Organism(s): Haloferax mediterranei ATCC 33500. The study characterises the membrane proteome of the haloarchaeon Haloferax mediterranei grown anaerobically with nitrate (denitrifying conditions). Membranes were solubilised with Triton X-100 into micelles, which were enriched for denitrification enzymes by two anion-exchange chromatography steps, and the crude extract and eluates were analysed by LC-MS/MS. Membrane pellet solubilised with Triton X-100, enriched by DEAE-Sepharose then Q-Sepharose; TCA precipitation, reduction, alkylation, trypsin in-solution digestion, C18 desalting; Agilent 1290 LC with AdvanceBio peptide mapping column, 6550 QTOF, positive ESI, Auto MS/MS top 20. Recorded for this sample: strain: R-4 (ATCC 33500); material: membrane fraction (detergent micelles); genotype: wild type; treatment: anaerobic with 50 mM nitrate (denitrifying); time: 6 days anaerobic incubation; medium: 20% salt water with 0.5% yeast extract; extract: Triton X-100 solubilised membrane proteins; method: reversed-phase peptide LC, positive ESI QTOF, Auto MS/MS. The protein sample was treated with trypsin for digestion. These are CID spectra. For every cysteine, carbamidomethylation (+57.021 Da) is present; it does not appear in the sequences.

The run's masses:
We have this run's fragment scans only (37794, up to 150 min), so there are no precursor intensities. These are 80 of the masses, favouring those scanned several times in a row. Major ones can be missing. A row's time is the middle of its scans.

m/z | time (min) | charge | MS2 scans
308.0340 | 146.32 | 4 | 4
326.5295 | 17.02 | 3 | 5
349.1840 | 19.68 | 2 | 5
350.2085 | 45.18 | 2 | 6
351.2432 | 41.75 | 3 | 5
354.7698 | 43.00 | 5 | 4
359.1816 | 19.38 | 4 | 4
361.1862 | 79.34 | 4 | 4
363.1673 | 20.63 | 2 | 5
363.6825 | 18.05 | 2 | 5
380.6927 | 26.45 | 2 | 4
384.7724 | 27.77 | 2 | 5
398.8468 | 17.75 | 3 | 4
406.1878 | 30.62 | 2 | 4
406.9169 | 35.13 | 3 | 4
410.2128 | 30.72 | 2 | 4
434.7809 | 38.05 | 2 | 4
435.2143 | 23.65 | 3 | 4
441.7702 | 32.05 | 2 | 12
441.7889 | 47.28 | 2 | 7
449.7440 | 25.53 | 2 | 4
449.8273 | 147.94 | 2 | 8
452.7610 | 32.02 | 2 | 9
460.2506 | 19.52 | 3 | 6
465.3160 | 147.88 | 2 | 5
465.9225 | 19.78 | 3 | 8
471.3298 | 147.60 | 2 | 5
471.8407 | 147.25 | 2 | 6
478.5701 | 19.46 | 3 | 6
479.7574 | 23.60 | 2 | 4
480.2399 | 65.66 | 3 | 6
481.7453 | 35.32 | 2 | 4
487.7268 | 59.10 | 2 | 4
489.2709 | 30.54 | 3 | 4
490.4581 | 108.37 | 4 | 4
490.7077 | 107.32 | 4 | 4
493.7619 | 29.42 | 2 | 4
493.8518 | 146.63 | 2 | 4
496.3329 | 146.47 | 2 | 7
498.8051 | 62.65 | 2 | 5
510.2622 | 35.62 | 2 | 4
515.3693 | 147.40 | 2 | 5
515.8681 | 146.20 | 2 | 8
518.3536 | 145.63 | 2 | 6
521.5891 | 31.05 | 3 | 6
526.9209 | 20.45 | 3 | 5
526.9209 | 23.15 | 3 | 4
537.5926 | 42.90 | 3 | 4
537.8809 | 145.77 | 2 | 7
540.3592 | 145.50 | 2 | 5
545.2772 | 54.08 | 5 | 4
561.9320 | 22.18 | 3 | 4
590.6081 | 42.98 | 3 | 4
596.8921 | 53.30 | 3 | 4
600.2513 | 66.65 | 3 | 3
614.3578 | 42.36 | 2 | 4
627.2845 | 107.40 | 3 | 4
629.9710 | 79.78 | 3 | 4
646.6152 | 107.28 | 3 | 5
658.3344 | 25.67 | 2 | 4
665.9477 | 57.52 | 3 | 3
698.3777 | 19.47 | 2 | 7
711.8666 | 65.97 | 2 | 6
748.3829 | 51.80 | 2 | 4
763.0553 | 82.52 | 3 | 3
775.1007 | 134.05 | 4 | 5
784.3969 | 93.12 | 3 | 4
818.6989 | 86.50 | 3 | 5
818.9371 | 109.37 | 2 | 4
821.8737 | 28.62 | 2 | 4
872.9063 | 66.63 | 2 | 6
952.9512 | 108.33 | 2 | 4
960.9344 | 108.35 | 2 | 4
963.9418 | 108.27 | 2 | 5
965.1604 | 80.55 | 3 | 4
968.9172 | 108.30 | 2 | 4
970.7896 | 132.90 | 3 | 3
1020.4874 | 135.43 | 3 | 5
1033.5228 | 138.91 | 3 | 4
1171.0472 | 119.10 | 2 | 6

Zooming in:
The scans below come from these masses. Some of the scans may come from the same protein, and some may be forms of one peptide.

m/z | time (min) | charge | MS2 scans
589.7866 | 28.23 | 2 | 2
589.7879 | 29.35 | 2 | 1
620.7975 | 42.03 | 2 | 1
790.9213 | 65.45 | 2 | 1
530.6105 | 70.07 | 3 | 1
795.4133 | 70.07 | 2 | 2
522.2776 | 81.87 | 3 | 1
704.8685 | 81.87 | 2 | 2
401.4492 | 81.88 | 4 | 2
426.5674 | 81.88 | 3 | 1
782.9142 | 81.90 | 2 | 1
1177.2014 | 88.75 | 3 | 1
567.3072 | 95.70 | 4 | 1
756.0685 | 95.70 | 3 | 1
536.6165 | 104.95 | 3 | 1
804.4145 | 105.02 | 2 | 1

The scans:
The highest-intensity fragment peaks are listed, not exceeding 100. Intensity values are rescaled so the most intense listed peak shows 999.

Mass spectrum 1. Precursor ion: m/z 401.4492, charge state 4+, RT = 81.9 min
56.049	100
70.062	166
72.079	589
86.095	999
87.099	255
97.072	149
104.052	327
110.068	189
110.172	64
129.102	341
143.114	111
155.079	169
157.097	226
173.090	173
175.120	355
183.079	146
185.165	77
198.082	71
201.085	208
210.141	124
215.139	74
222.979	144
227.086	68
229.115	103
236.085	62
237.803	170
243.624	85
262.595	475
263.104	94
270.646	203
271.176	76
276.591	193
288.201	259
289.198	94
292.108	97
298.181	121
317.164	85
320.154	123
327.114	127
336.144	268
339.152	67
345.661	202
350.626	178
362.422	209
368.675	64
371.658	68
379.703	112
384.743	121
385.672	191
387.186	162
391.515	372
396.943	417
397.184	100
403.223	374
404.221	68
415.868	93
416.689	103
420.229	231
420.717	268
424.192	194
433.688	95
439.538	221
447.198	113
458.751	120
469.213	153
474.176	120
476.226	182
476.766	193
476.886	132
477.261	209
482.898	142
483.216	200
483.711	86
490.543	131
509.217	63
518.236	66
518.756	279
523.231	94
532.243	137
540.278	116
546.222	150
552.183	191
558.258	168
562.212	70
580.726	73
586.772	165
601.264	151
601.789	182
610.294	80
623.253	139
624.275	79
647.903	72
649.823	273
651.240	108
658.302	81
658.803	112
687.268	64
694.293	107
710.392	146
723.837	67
Identified fragments: 175.120 -> y1 +R, 288.201 -> y2 +L, 403.223 -> y3 +D, 540.278 -> y4 +H, 270.646 -> y4++, 710.392 -> y6 +AV, 420.229 -> y7++ +E, 476.766 -> y8++ +I, 723.837 -> y12++, 482.898 -> y12+++, 362.422 -> y12++++, 157.097 -> b2 +GV, 552.183 -> b5 +MPE[Cation:K], 658.302 -> b12++, 271.176 -> y2-NH3, 649.823 -> y11-NH3++, 129.102 -> a2, 396.943 -> prec-H2O++++, 397.184 -> prec-NH3++++, 70.062 -> Imm-P, 72.079 -> Imm-V, 86.095 -> Imm-L/I, 104.052 -> Imm-M, 658.803 -> b12++ iso1
ID: GVMPEVIEAVHDLR plus a potassium ion in place of a proton (+37.956 Da), site not determined (90%)
From: A-type ATP synthase subunit I (atpI, I3R1C6)

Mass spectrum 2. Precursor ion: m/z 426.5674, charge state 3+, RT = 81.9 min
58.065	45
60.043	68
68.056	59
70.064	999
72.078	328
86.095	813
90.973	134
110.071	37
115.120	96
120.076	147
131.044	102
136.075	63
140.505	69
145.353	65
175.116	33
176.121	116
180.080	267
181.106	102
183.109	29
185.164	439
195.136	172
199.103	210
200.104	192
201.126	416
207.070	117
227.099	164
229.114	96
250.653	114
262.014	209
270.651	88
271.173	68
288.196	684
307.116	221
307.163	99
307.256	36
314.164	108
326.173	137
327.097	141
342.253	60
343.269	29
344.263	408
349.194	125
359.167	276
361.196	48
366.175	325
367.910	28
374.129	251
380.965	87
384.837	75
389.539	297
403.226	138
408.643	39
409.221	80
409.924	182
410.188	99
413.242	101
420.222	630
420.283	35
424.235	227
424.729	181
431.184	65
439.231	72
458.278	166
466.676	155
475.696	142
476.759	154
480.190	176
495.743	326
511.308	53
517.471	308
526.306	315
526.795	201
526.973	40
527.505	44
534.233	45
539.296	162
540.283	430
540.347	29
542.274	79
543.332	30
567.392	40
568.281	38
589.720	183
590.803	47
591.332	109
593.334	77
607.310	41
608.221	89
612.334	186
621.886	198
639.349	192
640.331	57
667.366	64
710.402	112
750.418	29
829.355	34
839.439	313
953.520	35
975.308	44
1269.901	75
Compared with scan 1, the neutral mass is about 325.09 Da lighter. Shared peaks include scan 1's y1, y2, y3, y4, y4++, y6, y7++ and y8++. Shifted by that mass: that scan's b5 to 227.099 (b2 here).
Identified fragments: 175.116 -> y1 +R, 288.196 -> y2 +L, 403.226 -> y3 +D, 540.283 -> y4 +H, 270.651 -> y4++, 639.349 -> y5 +V, 710.402 -> y6 +A, 839.439 -> y7 +E, 420.222 -> y7++, 476.759 -> y8++ +I, 526.306 -> y9++ +V, 590.803 -> y10++ +E, 227.099 -> b2 +PE, 326.173 -> b3 +V, 495.743 -> b9++, 271.173 -> y2-NH3, 199.103 -> a2, 366.175 -> int(HDL), 70.064 -> Imm-P, 72.078 -> Imm-V, 86.095 -> Imm-L/I, 110.071 -> Imm-H
ID: PEVIEAVHDLR (99%)
From: A-type ATP synthase subunit I (atpI, I3R1C6)

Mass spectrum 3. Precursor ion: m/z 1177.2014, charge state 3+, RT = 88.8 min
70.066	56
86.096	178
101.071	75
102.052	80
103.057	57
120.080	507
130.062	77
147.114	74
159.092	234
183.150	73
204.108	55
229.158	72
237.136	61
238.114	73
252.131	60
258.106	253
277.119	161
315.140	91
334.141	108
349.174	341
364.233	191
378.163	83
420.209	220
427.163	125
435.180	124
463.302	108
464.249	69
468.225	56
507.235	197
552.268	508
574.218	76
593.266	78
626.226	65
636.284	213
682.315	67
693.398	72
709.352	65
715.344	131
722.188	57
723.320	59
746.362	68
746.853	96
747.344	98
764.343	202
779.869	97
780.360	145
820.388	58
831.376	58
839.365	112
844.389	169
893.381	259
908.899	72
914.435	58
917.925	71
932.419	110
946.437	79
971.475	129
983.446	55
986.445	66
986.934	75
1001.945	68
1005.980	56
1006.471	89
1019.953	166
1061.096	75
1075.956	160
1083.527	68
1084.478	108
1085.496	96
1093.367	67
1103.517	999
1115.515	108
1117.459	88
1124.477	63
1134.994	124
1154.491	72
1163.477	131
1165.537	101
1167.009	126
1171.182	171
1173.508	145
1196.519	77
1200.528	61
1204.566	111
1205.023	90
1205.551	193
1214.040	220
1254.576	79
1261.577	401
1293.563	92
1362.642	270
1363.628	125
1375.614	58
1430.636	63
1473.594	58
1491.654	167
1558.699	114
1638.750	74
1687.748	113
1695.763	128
Identified fragments: 147.114 -> y1 +K, 349.174 -> y3 +SD, 420.209 -> y4 +A, 507.235 -> y5 +S, 636.284 -> y6 +E, 764.343 -> y8 +GA, 893.381 -> y9 +E, 1006.471 -> y10 +I, 1103.517 -> y11 +P, 552.268 -> y11++, 1204.566 -> y12 +T, 1261.577 -> y13 +G, 1362.642 -> y14 +T, 1491.654 -> y15 +E, 1638.750 -> y16 +F, 1695.763 -> y17 +G, 986.445 -> y19++ +EF, 364.233 -> b3 +LLH, 463.302 -> b4 +V, 693.398 -> b6 +TE, 971.475 -> b8 +YD, 1115.515 -> b10 +GS, 715.344 -> b12++ +WQ, 1558.699 -> b13 +E, 779.869 -> b13++, 1687.748 -> b14 +E, 844.389 -> b14++, 917.925 -> b15++ +F, 946.437 -> b16++ +G, 1019.953 -> b17++ +F, 1084.478 -> b18++ +E, 1134.994 -> b19++ +T, 1214.040 -> b21++ +GT, 1085.496 -> y11-H2O, 908.899 -> b15-H2O++, 1075.956 -> b18-NH3++, 1154.491 -> b20-H2O++, 1205.023 -> b21-H2O++, 1205.551 -> b21-NH3++, 1171.182 -> prec-H2O+++, 237.136 -> int(HV), 258.106 -> int(QE), 277.119 -> int(EF), 334.141 -> int(EFG), 378.163 -> int(FET), 70.066 -> Imm-P, 86.096 -> Imm-L/I, 101.071 -> Imm-Q, 120.080 -> Imm-F, 159.092 -> Imm-W
ID: LLHVTEYDGSWQEEFGFETGTPIEGAESASDK (99%)
From: A-type ATP synthase subunit I (atpI, I3R1C6)

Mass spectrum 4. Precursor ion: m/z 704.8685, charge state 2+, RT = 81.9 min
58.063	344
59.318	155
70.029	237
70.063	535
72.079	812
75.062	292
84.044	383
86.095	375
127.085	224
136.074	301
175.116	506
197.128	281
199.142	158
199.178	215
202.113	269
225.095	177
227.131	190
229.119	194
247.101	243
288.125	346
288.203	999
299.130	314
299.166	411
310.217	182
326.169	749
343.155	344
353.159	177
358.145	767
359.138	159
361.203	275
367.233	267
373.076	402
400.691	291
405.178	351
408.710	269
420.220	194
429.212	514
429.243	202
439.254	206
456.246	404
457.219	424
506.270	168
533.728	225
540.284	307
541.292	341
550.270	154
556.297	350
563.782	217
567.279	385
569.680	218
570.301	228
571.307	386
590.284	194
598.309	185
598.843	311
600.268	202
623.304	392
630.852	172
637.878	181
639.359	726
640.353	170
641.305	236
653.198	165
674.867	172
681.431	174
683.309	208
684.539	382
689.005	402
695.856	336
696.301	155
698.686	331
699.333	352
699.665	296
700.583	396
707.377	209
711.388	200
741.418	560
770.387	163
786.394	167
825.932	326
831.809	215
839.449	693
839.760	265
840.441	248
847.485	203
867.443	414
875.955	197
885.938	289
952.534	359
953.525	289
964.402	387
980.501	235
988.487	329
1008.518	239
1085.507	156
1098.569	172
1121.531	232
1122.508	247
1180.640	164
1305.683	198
Relative to scan 2, this peptide measures about 131.04 Da heavier. The peaks in common include scan 2's y1, y2, y4, y5, y7 and y7++. Moved by the same mass: that scan's b2 to 358.145 (b3 here), b3 to 457.219 (b4 here).
Identified fragments: 175.116 -> y1 +R, 288.203 -> y2 +L, 540.284 -> y4 +HD, 639.359 -> y5 +V, 839.449 -> y7 +EA, 420.220 -> y7++, 952.534 -> y8 +I, 1180.640 -> y10 +EV, 358.145 -> b3 +MPE, 457.219 -> b4 +V, 570.301 -> b5 +I, 699.333 -> b6 +E, 770.387 -> b7 +A, 1121.531 -> b10 +VHD, 988.487 -> b9-H2O, 695.856 -> prec-H2O++, 439.254 -> int(PEVI), 70.063 -> Imm-P, 72.079 -> Imm-V, 84.044 -> Imm-E-H2O, 86.095 -> Imm-L/I
ID: MPEVIEAVHDLR (99%)
From: A-type ATP synthase subunit I (atpI, I3R1C6)

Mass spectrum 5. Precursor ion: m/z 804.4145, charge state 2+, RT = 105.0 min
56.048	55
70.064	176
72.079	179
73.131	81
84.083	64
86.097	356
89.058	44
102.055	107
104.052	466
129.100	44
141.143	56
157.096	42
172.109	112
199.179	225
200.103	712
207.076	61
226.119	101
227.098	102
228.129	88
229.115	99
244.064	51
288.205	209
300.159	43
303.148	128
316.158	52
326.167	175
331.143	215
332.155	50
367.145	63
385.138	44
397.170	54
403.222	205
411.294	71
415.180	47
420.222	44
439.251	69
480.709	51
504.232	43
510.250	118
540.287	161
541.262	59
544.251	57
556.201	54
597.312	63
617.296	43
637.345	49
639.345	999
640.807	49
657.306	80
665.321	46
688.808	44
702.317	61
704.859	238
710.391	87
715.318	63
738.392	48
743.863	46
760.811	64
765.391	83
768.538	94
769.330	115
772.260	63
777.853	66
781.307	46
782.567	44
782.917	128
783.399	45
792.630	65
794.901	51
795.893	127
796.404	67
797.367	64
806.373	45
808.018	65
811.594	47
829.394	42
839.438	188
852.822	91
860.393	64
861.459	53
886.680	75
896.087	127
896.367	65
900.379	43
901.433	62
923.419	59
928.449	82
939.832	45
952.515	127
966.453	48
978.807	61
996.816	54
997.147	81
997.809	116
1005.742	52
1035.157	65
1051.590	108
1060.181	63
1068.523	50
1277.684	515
Compared with scan 1, the neutral mass is about 5.05 Da heavier. Shared peaks include that scan's y2, y4, y6 and y7++.
Identified fragments: 288.205 -> y2 +LR, 540.287 -> y4 +HD, 639.345 -> y5 +V, 710.391 -> y6 +A, 839.438 -> y7 +E, 420.222 -> y7++, 952.515 -> y8 +I, 1051.590 -> y9 +V, 1277.684 -> y11 +PE, 704.859 -> y12++ +M, 200.103 -> b2 +[Carbamyl]-GV, 331.143 -> b3 +M, 1068.523 -> b10, 172.109 -> a2, 303.148 -> a3, 795.893 -> prec-NH3++, 439.251 -> int(PEVI), 70.064 -> Imm-P, 72.079 -> Imm-V, 86.097 -> Imm-L/I, 102.055 -> Imm-E, 104.052 -> Imm-M
ID: [Carbamyl]-GVMPEVIEAVHDLR (85%) or other (15%)
From: A-type ATP synthase subunit I (atpI, I3R1C6)

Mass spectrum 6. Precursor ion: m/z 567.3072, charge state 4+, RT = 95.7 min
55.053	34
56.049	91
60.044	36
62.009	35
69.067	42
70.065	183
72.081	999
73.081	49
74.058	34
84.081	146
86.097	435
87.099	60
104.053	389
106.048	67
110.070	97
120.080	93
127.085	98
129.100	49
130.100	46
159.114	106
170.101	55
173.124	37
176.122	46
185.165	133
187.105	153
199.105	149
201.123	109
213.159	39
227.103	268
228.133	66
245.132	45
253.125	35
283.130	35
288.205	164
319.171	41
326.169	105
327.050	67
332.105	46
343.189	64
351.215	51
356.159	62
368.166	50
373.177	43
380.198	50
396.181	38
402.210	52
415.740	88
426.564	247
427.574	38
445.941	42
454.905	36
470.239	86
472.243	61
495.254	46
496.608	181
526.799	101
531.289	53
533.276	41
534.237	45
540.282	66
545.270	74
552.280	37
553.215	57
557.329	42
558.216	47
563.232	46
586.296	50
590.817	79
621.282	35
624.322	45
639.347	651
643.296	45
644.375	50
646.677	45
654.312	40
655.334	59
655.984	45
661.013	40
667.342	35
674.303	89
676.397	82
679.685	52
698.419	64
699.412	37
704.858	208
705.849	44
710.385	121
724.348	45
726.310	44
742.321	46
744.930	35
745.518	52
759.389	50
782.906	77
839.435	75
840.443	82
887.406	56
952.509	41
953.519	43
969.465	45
Relative to scan 5, the neutral mass is about 658.39 Da heavier. Recurring here: scan 5's y2, y4, y5, y6, y7, y8 and y12++.
Identified fragments: 288.205 -> y2 +LR, 540.282 -> y4 +HD, 639.347 -> y5 +V, 710.385 -> y6 +A, 839.435 -> y7 +E, 952.509 -> y8 +I, 590.817 -> y10++ +EV, 426.564 -> y11+++ +P, 704.858 -> y12++ +M, 470.239 -> y12+++, 782.906 -> y14++ +GV, 661.013 -> y18+++, 187.105 -> b2 +VS, 759.389 -> b8, 380.198 -> b8++, 495.254 -> b10++ +VM, 840.443 -> b9-H2O, 705.849 -> b14-NH3++, 159.114 -> a2, 213.159 -> int(VI), 326.169 -> int(PEV), 373.177 -> int(GSK[Carbamyl]G), 60.044 -> Imm-S, 70.065 -> Imm-P, 72.081 -> Imm-V, 74.058 -> Imm-T, 86.097 -> Imm-L/I, 104.053 -> Imm-M, 110.070 -> Imm-H, 87.099 -> Imm-L/I iso1, 953.519 -> y8 iso1
ID: VSVTGSK[Carbamyl]GVMPEVIEAVHDLR (80%) or other (20%)
From: A-type ATP synthase subunit I (atpI, I3R1C6), if the peptide is right

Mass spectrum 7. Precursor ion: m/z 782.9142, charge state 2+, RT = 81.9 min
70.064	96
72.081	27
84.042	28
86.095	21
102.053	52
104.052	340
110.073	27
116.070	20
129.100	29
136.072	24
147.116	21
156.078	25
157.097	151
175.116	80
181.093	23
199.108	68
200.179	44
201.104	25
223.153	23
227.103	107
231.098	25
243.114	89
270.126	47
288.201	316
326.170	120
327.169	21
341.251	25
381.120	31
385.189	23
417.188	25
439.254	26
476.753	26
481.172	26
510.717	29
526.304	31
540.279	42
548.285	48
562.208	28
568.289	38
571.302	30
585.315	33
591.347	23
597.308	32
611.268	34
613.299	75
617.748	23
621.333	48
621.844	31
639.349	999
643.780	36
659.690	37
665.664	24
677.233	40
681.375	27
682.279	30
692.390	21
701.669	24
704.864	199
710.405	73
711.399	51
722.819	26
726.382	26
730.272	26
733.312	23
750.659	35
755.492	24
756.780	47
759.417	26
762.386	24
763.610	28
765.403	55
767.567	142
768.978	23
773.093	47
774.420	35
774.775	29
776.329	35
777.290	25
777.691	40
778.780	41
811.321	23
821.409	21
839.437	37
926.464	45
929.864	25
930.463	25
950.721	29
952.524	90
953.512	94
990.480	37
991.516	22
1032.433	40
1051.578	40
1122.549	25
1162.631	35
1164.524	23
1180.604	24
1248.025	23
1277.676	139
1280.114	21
Compared with scan 1, this peptide measures about 37.95 Da lighter. Recurring here: that scan's b2, y1, y2, y4 and y6. Shifted by that mass, divided by the ion's charge: that scan's y12++ to 704.864.
Identified fragments: 175.116 -> y1 +R, 288.201 -> y2 +L, 540.279 -> y4 +HD, 639.349 -> y5 +V, 710.405 -> y6 +A, 839.437 -> y7 +E, 952.524 -> y8 +I, 1051.578 -> y9 +V, 526.304 -> y9++, 1277.676 -> y11 +PE, 704.864 -> y12++ +M, 157.097 -> b2 +GV, 385.189 -> b4 +MP, 613.299 -> b6 +EV, 726.382 -> b7 +I, 926.464 -> b9 +EA, 692.390 -> y6-H2O, 1162.631 -> y10-H2O, 270.126 -> b3-H2O, 129.100 -> a2, 199.108 -> int(PE-CO), 227.103 -> int(PE), 326.170 -> int(PEV), 439.254 -> int(PEVI), 70.064 -> Imm-P, 72.081 -> Imm-V, 86.095 -> Imm-L/I, 102.053 -> Imm-E, 104.052 -> Imm-M, 110.073 -> Imm-H
ID: GVMPEVIEAVHDLR (99%)
From: A-type ATP synthase subunit I (atpI, I3R1C6)

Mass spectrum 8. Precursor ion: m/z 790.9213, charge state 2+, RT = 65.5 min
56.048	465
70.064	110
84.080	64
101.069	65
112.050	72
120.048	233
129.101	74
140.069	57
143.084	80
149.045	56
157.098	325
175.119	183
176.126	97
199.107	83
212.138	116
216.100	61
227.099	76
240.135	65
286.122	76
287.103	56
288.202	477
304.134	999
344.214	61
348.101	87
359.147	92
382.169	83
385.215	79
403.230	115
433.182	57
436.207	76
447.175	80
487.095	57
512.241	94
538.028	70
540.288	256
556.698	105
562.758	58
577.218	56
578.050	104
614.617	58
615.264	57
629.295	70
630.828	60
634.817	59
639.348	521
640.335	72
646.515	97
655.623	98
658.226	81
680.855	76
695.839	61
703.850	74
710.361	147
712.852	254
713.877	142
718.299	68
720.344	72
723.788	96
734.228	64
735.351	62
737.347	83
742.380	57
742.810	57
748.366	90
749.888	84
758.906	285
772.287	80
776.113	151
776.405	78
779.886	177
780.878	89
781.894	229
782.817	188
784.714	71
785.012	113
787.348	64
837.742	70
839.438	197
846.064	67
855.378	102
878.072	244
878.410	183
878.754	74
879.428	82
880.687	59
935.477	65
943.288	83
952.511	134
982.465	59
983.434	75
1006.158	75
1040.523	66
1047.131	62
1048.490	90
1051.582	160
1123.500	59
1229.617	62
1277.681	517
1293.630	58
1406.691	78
Compared with scan 7, this peptide measures about 16.01 Da heavier. The peaks in common include scan 7's y1, y2, y4, y5, y7, y8, y9 and y11. Shifted by that mass: scan 7's b7 to 742.380.
Identified fragments: 175.119 -> y1 +R, 288.202 -> y2 +L, 403.230 -> y3 +D, 540.288 -> y4 +H, 639.348 -> y5 +V, 839.438 -> y7 +EA, 952.511 -> y8 +I, 1051.582 -> y9 +V, 1277.681 -> y11 +PE, 712.852 -> y12++ +M[Oxidation], 157.098 -> b2 +GV, 304.134 -> b3 +M[Oxidation], 629.295 -> b6 +PEV, 742.380 -> b7 +I, 1293.630 -> b12, 1406.691 -> b13 +L, 703.850 -> b13++, 385.215 -> y3-H2O, 935.477 -> y8-NH3, 630.828 -> y11-NH3++, 240.135 -> b3-CH4SO, 286.122 -> b3-H2O, 1229.617 -> b12-CH4SO, 129.101 -> a2, 758.906 -> prec-CH4SO++, 781.894 -> prec-H2O++, 70.064 -> Imm-P
ID: GVM[Oxidation]PEVIEAVHDLR (90%)
From: A-type ATP synthase subunit I (atpI, I3R1C6)

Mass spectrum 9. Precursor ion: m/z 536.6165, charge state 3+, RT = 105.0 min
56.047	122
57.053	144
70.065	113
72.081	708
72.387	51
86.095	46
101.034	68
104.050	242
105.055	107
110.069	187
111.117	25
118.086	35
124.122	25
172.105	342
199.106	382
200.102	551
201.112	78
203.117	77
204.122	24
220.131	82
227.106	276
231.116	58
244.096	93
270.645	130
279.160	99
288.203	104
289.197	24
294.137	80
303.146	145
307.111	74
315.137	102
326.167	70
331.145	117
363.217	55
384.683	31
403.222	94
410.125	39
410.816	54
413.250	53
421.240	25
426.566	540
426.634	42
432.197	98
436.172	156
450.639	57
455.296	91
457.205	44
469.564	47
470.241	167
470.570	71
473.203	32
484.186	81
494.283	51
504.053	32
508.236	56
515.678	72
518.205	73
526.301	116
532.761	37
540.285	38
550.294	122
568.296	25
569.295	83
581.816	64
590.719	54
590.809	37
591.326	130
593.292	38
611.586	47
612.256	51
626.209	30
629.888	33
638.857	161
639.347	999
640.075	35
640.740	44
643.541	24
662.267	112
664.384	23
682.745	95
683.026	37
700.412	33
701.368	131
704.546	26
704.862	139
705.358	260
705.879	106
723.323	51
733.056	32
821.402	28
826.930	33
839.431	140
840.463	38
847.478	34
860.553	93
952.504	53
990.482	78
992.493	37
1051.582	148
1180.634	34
Same neutral mass as scan 5, in a different charge state and at about the same time. The peaks in common include that scan's b3, y2, y4, y5, y7, y8, y9 and y12++.
Identified fragments: 288.203 -> y2 +LR, 403.222 -> y3 +D, 540.285 -> y4 +H, 270.645 -> y4++, 639.347 -> y5 +V, 839.431 -> y7 +EA, 952.504 -> y8 +I, 1051.582 -> y9 +V, 526.301 -> y9++, 1180.634 -> y10 +E, 590.809 -> y10++, 426.566 -> y11+++ +P, 704.862 -> y12++ +M, 470.241 -> y12+++, 101.034 -> b1 +[Carbamyl]-G, 200.102 -> b2 +V, 331.145 -> b3 +M, 581.816 -> y10-H2O++, 172.105 -> a2, 303.146 -> a3, 231.116 -> int(VM), 326.167 -> int(PEV), 457.205 -> int(VMPE), 568.296 -> int(PEVIE), 70.065 -> Imm-P, 72.081 -> Imm-V, 86.095 -> Imm-L/I, 104.050 -> Imm-M, 110.069 -> Imm-H
ID: [Carbamyl]-GVMPEVIEAVHDLR (85%) or other (15%)
From: A-type ATP synthase subunit I (atpI, I3R1C6)

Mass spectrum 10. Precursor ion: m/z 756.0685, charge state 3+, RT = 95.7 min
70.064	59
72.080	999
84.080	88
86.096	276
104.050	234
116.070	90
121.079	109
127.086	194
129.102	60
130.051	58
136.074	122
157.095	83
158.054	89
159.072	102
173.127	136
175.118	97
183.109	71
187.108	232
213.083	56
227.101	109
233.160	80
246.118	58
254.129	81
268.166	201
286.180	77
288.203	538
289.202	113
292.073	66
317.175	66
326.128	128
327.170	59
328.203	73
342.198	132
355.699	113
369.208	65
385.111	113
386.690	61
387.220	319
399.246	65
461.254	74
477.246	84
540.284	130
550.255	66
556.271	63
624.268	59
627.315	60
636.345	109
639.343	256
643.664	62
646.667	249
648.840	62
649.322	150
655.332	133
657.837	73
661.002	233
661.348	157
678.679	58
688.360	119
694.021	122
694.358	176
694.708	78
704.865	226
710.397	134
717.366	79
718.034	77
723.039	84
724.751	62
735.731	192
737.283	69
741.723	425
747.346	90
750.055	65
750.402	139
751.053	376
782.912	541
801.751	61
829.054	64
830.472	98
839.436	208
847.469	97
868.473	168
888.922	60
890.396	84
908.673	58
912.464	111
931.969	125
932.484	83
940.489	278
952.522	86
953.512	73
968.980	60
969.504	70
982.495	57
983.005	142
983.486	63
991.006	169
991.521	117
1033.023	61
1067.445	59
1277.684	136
Relative to scan 9, this peptide measures about 658.36 Da heavier. Recurring here: scan 9's y2, y4, y7, y8 and y12++.
Identified fragments: 175.118 -> y1 +R, 288.203 -> y2 +L, 540.284 -> y4 +HD, 710.397 -> y6 +AV, 355.699 -> y6++, 839.436 -> y7 +E, 952.522 -> y8 +I, 1277.684 -> y11 +PEV, 639.343 -> y11++, 704.865 -> y12++ +M, 782.912 -> y14++ +GV, 868.473 -> y15++ +K[Carbamyl], 940.489 -> y17++ +GS, 991.006 -> y18++ +T, 723.039 -> y20+++ +SV, 187.108 -> b2 +VS, 286.180 -> b3 +V, 387.220 -> b4 +T, 657.837 -> b13++, 932.484 -> b18++, 931.969 -> y17-NH3++, 982.495 -> y18-NH3++, 268.166 -> b3-H2O, 369.208 -> b4-H2O, 648.840 -> b13-H2O++, 649.322 -> b13-NH3++, 750.055 -> prec-H2O+++, 750.402 -> prec-NH3+++, 129.102 -> int(GV-CO), 157.095 -> int(GV), 227.101 -> int(PE), 70.064 -> Imm-P, 72.080 -> Imm-V, 86.096 -> Imm-L/I, 104.050 -> Imm-M
ID: VSVTGSK[Carbamyl]GVMPEVIEAVHDLR (85%) or other (15%)
From: A-type ATP synthase subunit I (atpI, I3R1C6)

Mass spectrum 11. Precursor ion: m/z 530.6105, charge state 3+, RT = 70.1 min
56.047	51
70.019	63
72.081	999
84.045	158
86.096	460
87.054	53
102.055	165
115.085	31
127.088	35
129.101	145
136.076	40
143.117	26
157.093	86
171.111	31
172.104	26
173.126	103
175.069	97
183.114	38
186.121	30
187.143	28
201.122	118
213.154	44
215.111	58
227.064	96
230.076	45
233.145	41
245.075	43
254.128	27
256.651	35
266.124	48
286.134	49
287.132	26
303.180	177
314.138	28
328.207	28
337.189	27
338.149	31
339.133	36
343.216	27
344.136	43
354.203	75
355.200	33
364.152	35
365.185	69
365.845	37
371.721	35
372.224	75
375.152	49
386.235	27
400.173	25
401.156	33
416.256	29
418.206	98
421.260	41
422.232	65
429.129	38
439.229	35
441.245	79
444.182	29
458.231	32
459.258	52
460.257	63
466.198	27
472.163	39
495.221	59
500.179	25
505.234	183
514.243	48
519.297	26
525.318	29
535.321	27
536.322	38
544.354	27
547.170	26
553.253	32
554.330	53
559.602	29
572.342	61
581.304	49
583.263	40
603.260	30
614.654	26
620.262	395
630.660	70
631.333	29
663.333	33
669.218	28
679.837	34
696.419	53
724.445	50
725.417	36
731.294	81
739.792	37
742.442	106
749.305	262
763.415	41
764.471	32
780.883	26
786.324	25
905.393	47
Identified fragments: 303.180 -> y3 +AGR, 418.206 -> y4 +D, 505.234 -> y5 +S, 620.262 -> y6 +D, 749.305 -> y7 +E, 375.152 -> y7++, 905.393 -> y9 +GV, 201.122 -> b2 +SL, 372.224 -> b3 +K[Carbamyl], 459.258 -> b4 +S, 572.342 -> b5 +I, 343.216 -> b6++ +L, 742.442 -> b7 +G, 371.721 -> b7++, 421.260 -> b8++ +V, 679.837 -> b13++, 215.111 -> y2-NH3, 731.294 -> y7-H2O, 183.114 -> b2-H2O, 355.200 -> b3-NH3, 441.245 -> b4-H2O, 554.330 -> b5-H2O, 724.445 -> b7-H2O, 725.417 -> b7-NH3, 173.126 -> a2, 143.117 -> int(LG-CO), 171.111 -> int(LG), 227.064 -> int(ED-H2O), 245.075 -> int(ED), 72.081 -> Imm-V, 84.045 -> Imm-E-H2O, 86.096 -> Imm-L/I, 102.055 -> Imm-E
ID: SLK[Carbamyl]SILGVEDSDAGR (80%) or [Carbamyl]-SLKSILGVEDSDAGR (10%)
From: A-type ATP synthase subunit I (atpI, I3R1C6)

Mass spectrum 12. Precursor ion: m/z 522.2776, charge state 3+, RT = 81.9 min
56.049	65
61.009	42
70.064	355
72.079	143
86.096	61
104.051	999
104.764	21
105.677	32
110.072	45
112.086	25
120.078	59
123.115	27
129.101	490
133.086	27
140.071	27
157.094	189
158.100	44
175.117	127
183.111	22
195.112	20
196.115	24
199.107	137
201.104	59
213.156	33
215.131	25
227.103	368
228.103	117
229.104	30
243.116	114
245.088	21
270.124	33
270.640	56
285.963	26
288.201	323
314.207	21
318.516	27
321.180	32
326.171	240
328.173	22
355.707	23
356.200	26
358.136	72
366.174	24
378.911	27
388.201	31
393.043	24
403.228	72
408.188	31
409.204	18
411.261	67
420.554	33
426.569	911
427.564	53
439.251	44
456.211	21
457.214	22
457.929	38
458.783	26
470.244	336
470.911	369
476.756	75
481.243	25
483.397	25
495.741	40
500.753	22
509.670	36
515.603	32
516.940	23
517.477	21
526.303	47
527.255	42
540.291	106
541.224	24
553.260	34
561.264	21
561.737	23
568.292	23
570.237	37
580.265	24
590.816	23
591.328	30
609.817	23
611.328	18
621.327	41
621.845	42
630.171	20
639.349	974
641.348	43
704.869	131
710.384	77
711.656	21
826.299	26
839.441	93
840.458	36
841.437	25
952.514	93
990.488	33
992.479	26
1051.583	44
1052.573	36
The same neutral mass as scan 7, in a different charge state and at about the same time. The peaks in common include scan 7's y2, y4, y5, y7, y8, y9, y9++ and y12++.
Identified fragments: 175.117 -> y1 +R, 288.201 -> y2 +L, 403.228 -> y3 +D, 540.291 -> y4 +H, 639.349 -> y5 +V, 710.384 -> y6 +A, 355.707 -> y6++, 839.441 -> y7 +E, 952.514 -> y8 +I, 476.756 -> y8++, 1051.583 -> y9 +V, 526.303 -> y9++, 590.816 -> y10++ +E, 704.869 -> y12++ +MP, 470.244 -> y12+++, 157.094 -> b2 +GV, 270.124 -> b3-H2O, 129.101 -> a2, 199.107 -> int(PE-CO), 227.103 -> int(PE), 326.171 -> int(PEV), 366.174 -> int(HDL), 439.251 -> int(PEVI), 568.292 -> int(PEVIE), 70.064 -> Imm-P, 72.079 -> Imm-V, 86.096 -> Imm-L/I, 104.051 -> Imm-M, 110.072 -> Imm-H, 112.086 -> Imm-R-NH3
ID: GVMPEVIEAVHDLR (99%)
From: A-type ATP synthase subunit I (atpI, I3R1C6)

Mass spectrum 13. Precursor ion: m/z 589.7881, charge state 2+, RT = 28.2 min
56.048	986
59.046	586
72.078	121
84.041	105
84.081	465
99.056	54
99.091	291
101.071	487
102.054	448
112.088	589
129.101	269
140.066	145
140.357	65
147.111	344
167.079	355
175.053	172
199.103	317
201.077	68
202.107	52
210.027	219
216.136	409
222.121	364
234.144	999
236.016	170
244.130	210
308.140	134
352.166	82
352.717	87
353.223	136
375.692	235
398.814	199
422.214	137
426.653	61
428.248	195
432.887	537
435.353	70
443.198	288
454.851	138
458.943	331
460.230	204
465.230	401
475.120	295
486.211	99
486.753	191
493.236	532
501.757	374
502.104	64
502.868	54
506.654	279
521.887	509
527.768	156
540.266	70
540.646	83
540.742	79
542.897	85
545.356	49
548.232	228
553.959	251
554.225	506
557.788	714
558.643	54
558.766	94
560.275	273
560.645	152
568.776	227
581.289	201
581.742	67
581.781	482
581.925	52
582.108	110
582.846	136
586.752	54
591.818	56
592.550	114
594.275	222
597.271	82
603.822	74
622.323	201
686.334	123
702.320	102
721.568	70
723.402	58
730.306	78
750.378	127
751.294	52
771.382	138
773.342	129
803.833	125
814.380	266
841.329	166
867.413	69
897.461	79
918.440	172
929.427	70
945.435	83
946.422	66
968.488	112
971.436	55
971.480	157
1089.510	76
Identified fragments: 147.111 -> y1 +K, 234.144 -> y2 +S, 493.236 -> y4 +QM, 460.230 -> b3 +[Carbamyl]-M[Oxidation]LR, 686.334 -> b5 +PE, 814.380 -> b6 +Q, 945.435 -> b7 +M, 129.101 -> y1-H2O, 216.136 -> y2-H2O, 702.320 -> y6-NH3, 971.480 -> y8-NH3, 443.198 -> b3-NH3, 540.266 -> b4-NH3, 622.323 -> b5-CH4SO, 750.378 -> b6-CH4SO, 84.081 -> Imm-K-NH3, 101.071 -> Imm-Q, 102.054 -> Imm-E
ID: [Carbamyl]-M[Oxidation]LRPEQMSK (40%) or other (60%)
From: A-type ATP synthase subunit I (atpI, I3R1C6), if the peptide is right

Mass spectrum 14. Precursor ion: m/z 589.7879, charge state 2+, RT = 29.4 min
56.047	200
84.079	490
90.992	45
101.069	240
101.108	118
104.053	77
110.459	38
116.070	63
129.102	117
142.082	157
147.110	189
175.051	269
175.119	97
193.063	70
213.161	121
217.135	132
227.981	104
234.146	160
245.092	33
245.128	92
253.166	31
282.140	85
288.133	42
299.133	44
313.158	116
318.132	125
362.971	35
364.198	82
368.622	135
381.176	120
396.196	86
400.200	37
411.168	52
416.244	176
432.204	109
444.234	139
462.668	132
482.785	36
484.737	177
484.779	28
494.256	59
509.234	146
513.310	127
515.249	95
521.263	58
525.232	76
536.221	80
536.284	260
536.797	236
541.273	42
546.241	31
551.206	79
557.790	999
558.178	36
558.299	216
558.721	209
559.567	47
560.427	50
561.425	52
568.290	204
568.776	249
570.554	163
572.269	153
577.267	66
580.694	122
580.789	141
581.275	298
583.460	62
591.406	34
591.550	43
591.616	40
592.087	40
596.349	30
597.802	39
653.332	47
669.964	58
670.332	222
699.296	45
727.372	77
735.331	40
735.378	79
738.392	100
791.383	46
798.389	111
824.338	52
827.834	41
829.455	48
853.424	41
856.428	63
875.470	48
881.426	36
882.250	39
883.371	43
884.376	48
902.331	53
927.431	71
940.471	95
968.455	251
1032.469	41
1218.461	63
Identified fragments: 147.110 -> y1 +K, 234.146 -> y2 +S, 381.176 -> y3 +M[Oxidation], 509.234 -> y4 +Q, 735.331 -> y6 +PE, 175.051 -> b1 +[Carbamyl]-M, 288.133 -> b2 +L, 444.234 -> b3 +R, 670.332 -> b5 +PE, 798.389 -> b6 +Q, 1032.469 -> b8 +M[Oxidation]S, 129.102 -> y1-H2O, 494.256 -> y8-NH3++, 881.426 -> b7-CH4SO, 927.431 -> b7-H2O, 968.455 -> b8-CH4SO, 416.244 -> a3, 580.789 -> prec-H2O++, 581.275 -> prec-NH3++, 84.079 -> Imm-K-NH3, 101.069 -> Imm-Q, 101.108 -> Imm-K, 104.053 -> Imm-M
ID: [Carbamyl]-MLRPEQM[Oxidation]SK (80%) or other (20%)
From: A-type ATP synthase subunit I (atpI, I3R1C6), if the peptide is right

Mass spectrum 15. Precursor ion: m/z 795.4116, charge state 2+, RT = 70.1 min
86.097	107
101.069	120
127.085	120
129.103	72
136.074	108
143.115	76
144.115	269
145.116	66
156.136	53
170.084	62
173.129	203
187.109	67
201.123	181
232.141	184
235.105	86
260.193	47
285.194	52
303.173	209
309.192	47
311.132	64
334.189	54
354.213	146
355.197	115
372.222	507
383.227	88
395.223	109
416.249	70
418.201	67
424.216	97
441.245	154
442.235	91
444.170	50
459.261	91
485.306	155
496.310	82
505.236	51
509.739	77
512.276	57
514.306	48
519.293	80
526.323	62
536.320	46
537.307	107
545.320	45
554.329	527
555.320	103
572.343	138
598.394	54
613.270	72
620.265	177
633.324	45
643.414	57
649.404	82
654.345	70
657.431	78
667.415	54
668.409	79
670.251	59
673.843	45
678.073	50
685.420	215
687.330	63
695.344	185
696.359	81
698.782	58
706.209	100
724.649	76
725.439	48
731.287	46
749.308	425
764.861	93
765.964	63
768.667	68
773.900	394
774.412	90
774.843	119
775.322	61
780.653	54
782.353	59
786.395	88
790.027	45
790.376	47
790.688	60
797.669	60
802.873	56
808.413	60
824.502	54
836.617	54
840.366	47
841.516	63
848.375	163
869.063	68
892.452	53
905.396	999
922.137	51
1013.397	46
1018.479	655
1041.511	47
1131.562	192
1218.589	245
Identified fragments: 232.141 -> y2 +GR, 303.173 -> y3 +A, 418.201 -> y4 +D, 505.236 -> y5 +S, 620.265 -> y6 +D, 749.308 -> y7 +E, 848.375 -> y8 +V, 905.396 -> y9 +G, 1018.479 -> y10 +L, 509.739 -> y10++, 1131.562 -> y11 +I, 1218.589 -> y12 +S, 695.344 -> y13++ +K[Carbamyl], 201.123 -> b2 +SL, 372.222 -> b3 +K[Carbamyl], 459.261 -> b4 +S, 572.343 -> b5 +I, 685.420 -> b6 +L, 841.516 -> b8 +GV, 731.287 -> y7-H2O, 354.213 -> b3-H2O, 355.197 -> b3-NH3, 441.245 -> b4-H2O, 442.235 -> b4-NH3, 554.329 -> b5-H2O, 555.320 -> b5-NH3, 667.415 -> b6-H2O, 668.409 -> b6-NH3, 824.502 -> b8-NH3, 173.129 -> a2, 657.431 -> a6, 786.395 -> prec-H2O++, 285.194 -> int(LK[Carbamyl]), 485.306 -> int(LK[Carbamyl]SI), 86.097 -> Imm-L/I
ID: SLK[Carbamyl]SILGVEDSDAGR (85%) or other (15%)
From: A-type ATP synthase subunit I (atpI, I3R1C6)

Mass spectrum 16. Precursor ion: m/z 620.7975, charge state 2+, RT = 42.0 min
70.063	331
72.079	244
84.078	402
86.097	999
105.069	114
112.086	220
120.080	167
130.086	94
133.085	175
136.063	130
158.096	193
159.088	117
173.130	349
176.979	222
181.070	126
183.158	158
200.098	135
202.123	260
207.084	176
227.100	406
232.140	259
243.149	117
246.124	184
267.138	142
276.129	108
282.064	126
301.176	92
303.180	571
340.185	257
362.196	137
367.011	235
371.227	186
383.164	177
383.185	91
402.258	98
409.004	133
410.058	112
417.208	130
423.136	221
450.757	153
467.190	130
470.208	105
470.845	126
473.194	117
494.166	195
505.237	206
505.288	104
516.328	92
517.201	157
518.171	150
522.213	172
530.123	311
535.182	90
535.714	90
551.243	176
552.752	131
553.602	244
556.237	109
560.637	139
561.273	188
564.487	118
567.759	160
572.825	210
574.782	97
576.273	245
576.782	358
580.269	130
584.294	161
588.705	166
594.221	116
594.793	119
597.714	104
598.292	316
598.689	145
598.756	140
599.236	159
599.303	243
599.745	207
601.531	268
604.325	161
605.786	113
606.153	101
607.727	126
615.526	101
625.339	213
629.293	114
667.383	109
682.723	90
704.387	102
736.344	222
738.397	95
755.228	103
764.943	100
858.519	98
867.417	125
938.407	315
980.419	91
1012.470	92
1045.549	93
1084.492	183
Identified fragments: nothing assigned
ID: no reliable match

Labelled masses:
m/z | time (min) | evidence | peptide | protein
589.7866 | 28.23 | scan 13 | [Carbamyl]-M[Oxidation]LRPEQMSK (only a guess) | atpI, if the peptide is right
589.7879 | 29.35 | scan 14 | [Carbamyl]-MLRPEQM[Oxidation]SK (uncertain) | atpI, if the peptide is right
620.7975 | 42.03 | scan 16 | no label | -
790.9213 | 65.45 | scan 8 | GVM[Oxidation]PEVIEAVHDLR | atpI
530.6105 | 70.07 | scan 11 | SLK[Carbamyl]SILGVEDSDAGR (site uncertain) | atpI
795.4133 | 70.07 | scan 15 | SLK[Carbamyl]SILGVEDSDAGR | atpI
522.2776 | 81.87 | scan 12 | GVMPEVIEAVHDLR | atpI
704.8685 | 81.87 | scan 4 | MPEVIEAVHDLR | atpI
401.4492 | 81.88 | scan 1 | GVMPEVIEAVHDLR with a potassium ion in place of a proton (+37.956 Da) (unlocalised) | atpI
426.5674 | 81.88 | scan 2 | PEVIEAVHDLR | atpI
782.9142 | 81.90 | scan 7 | GVMPEVIEAVHDLR | atpI
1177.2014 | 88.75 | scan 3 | LLHVTEYDGSWQEEFGFETGTPIEGAESASDK | atpI
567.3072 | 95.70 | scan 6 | VSVTGSK[Carbamyl]GVMPEVIEAVHDLR (uncertain) | atpI, if the peptide is right
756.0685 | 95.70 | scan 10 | VSVTGSK[Carbamyl]GVMPEVIEAVHDLR | atpI
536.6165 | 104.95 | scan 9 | [Carbamyl]-GVMPEVIEAVHDLR | atpI
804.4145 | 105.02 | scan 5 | [Carbamyl]-GVMPEVIEAVHDLR | atpI

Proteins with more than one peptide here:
- Scans 1, 2, 3, 4, 5, 7, 8, 9, 10, 11, 12 and 15: 6 peptides of A-type ATP synthase subunit I (atpI, I3R1C6). These scans cover residues 10-62 and 68-82 of its 729 residues. Scans 6, 13 and 14 may belong here too.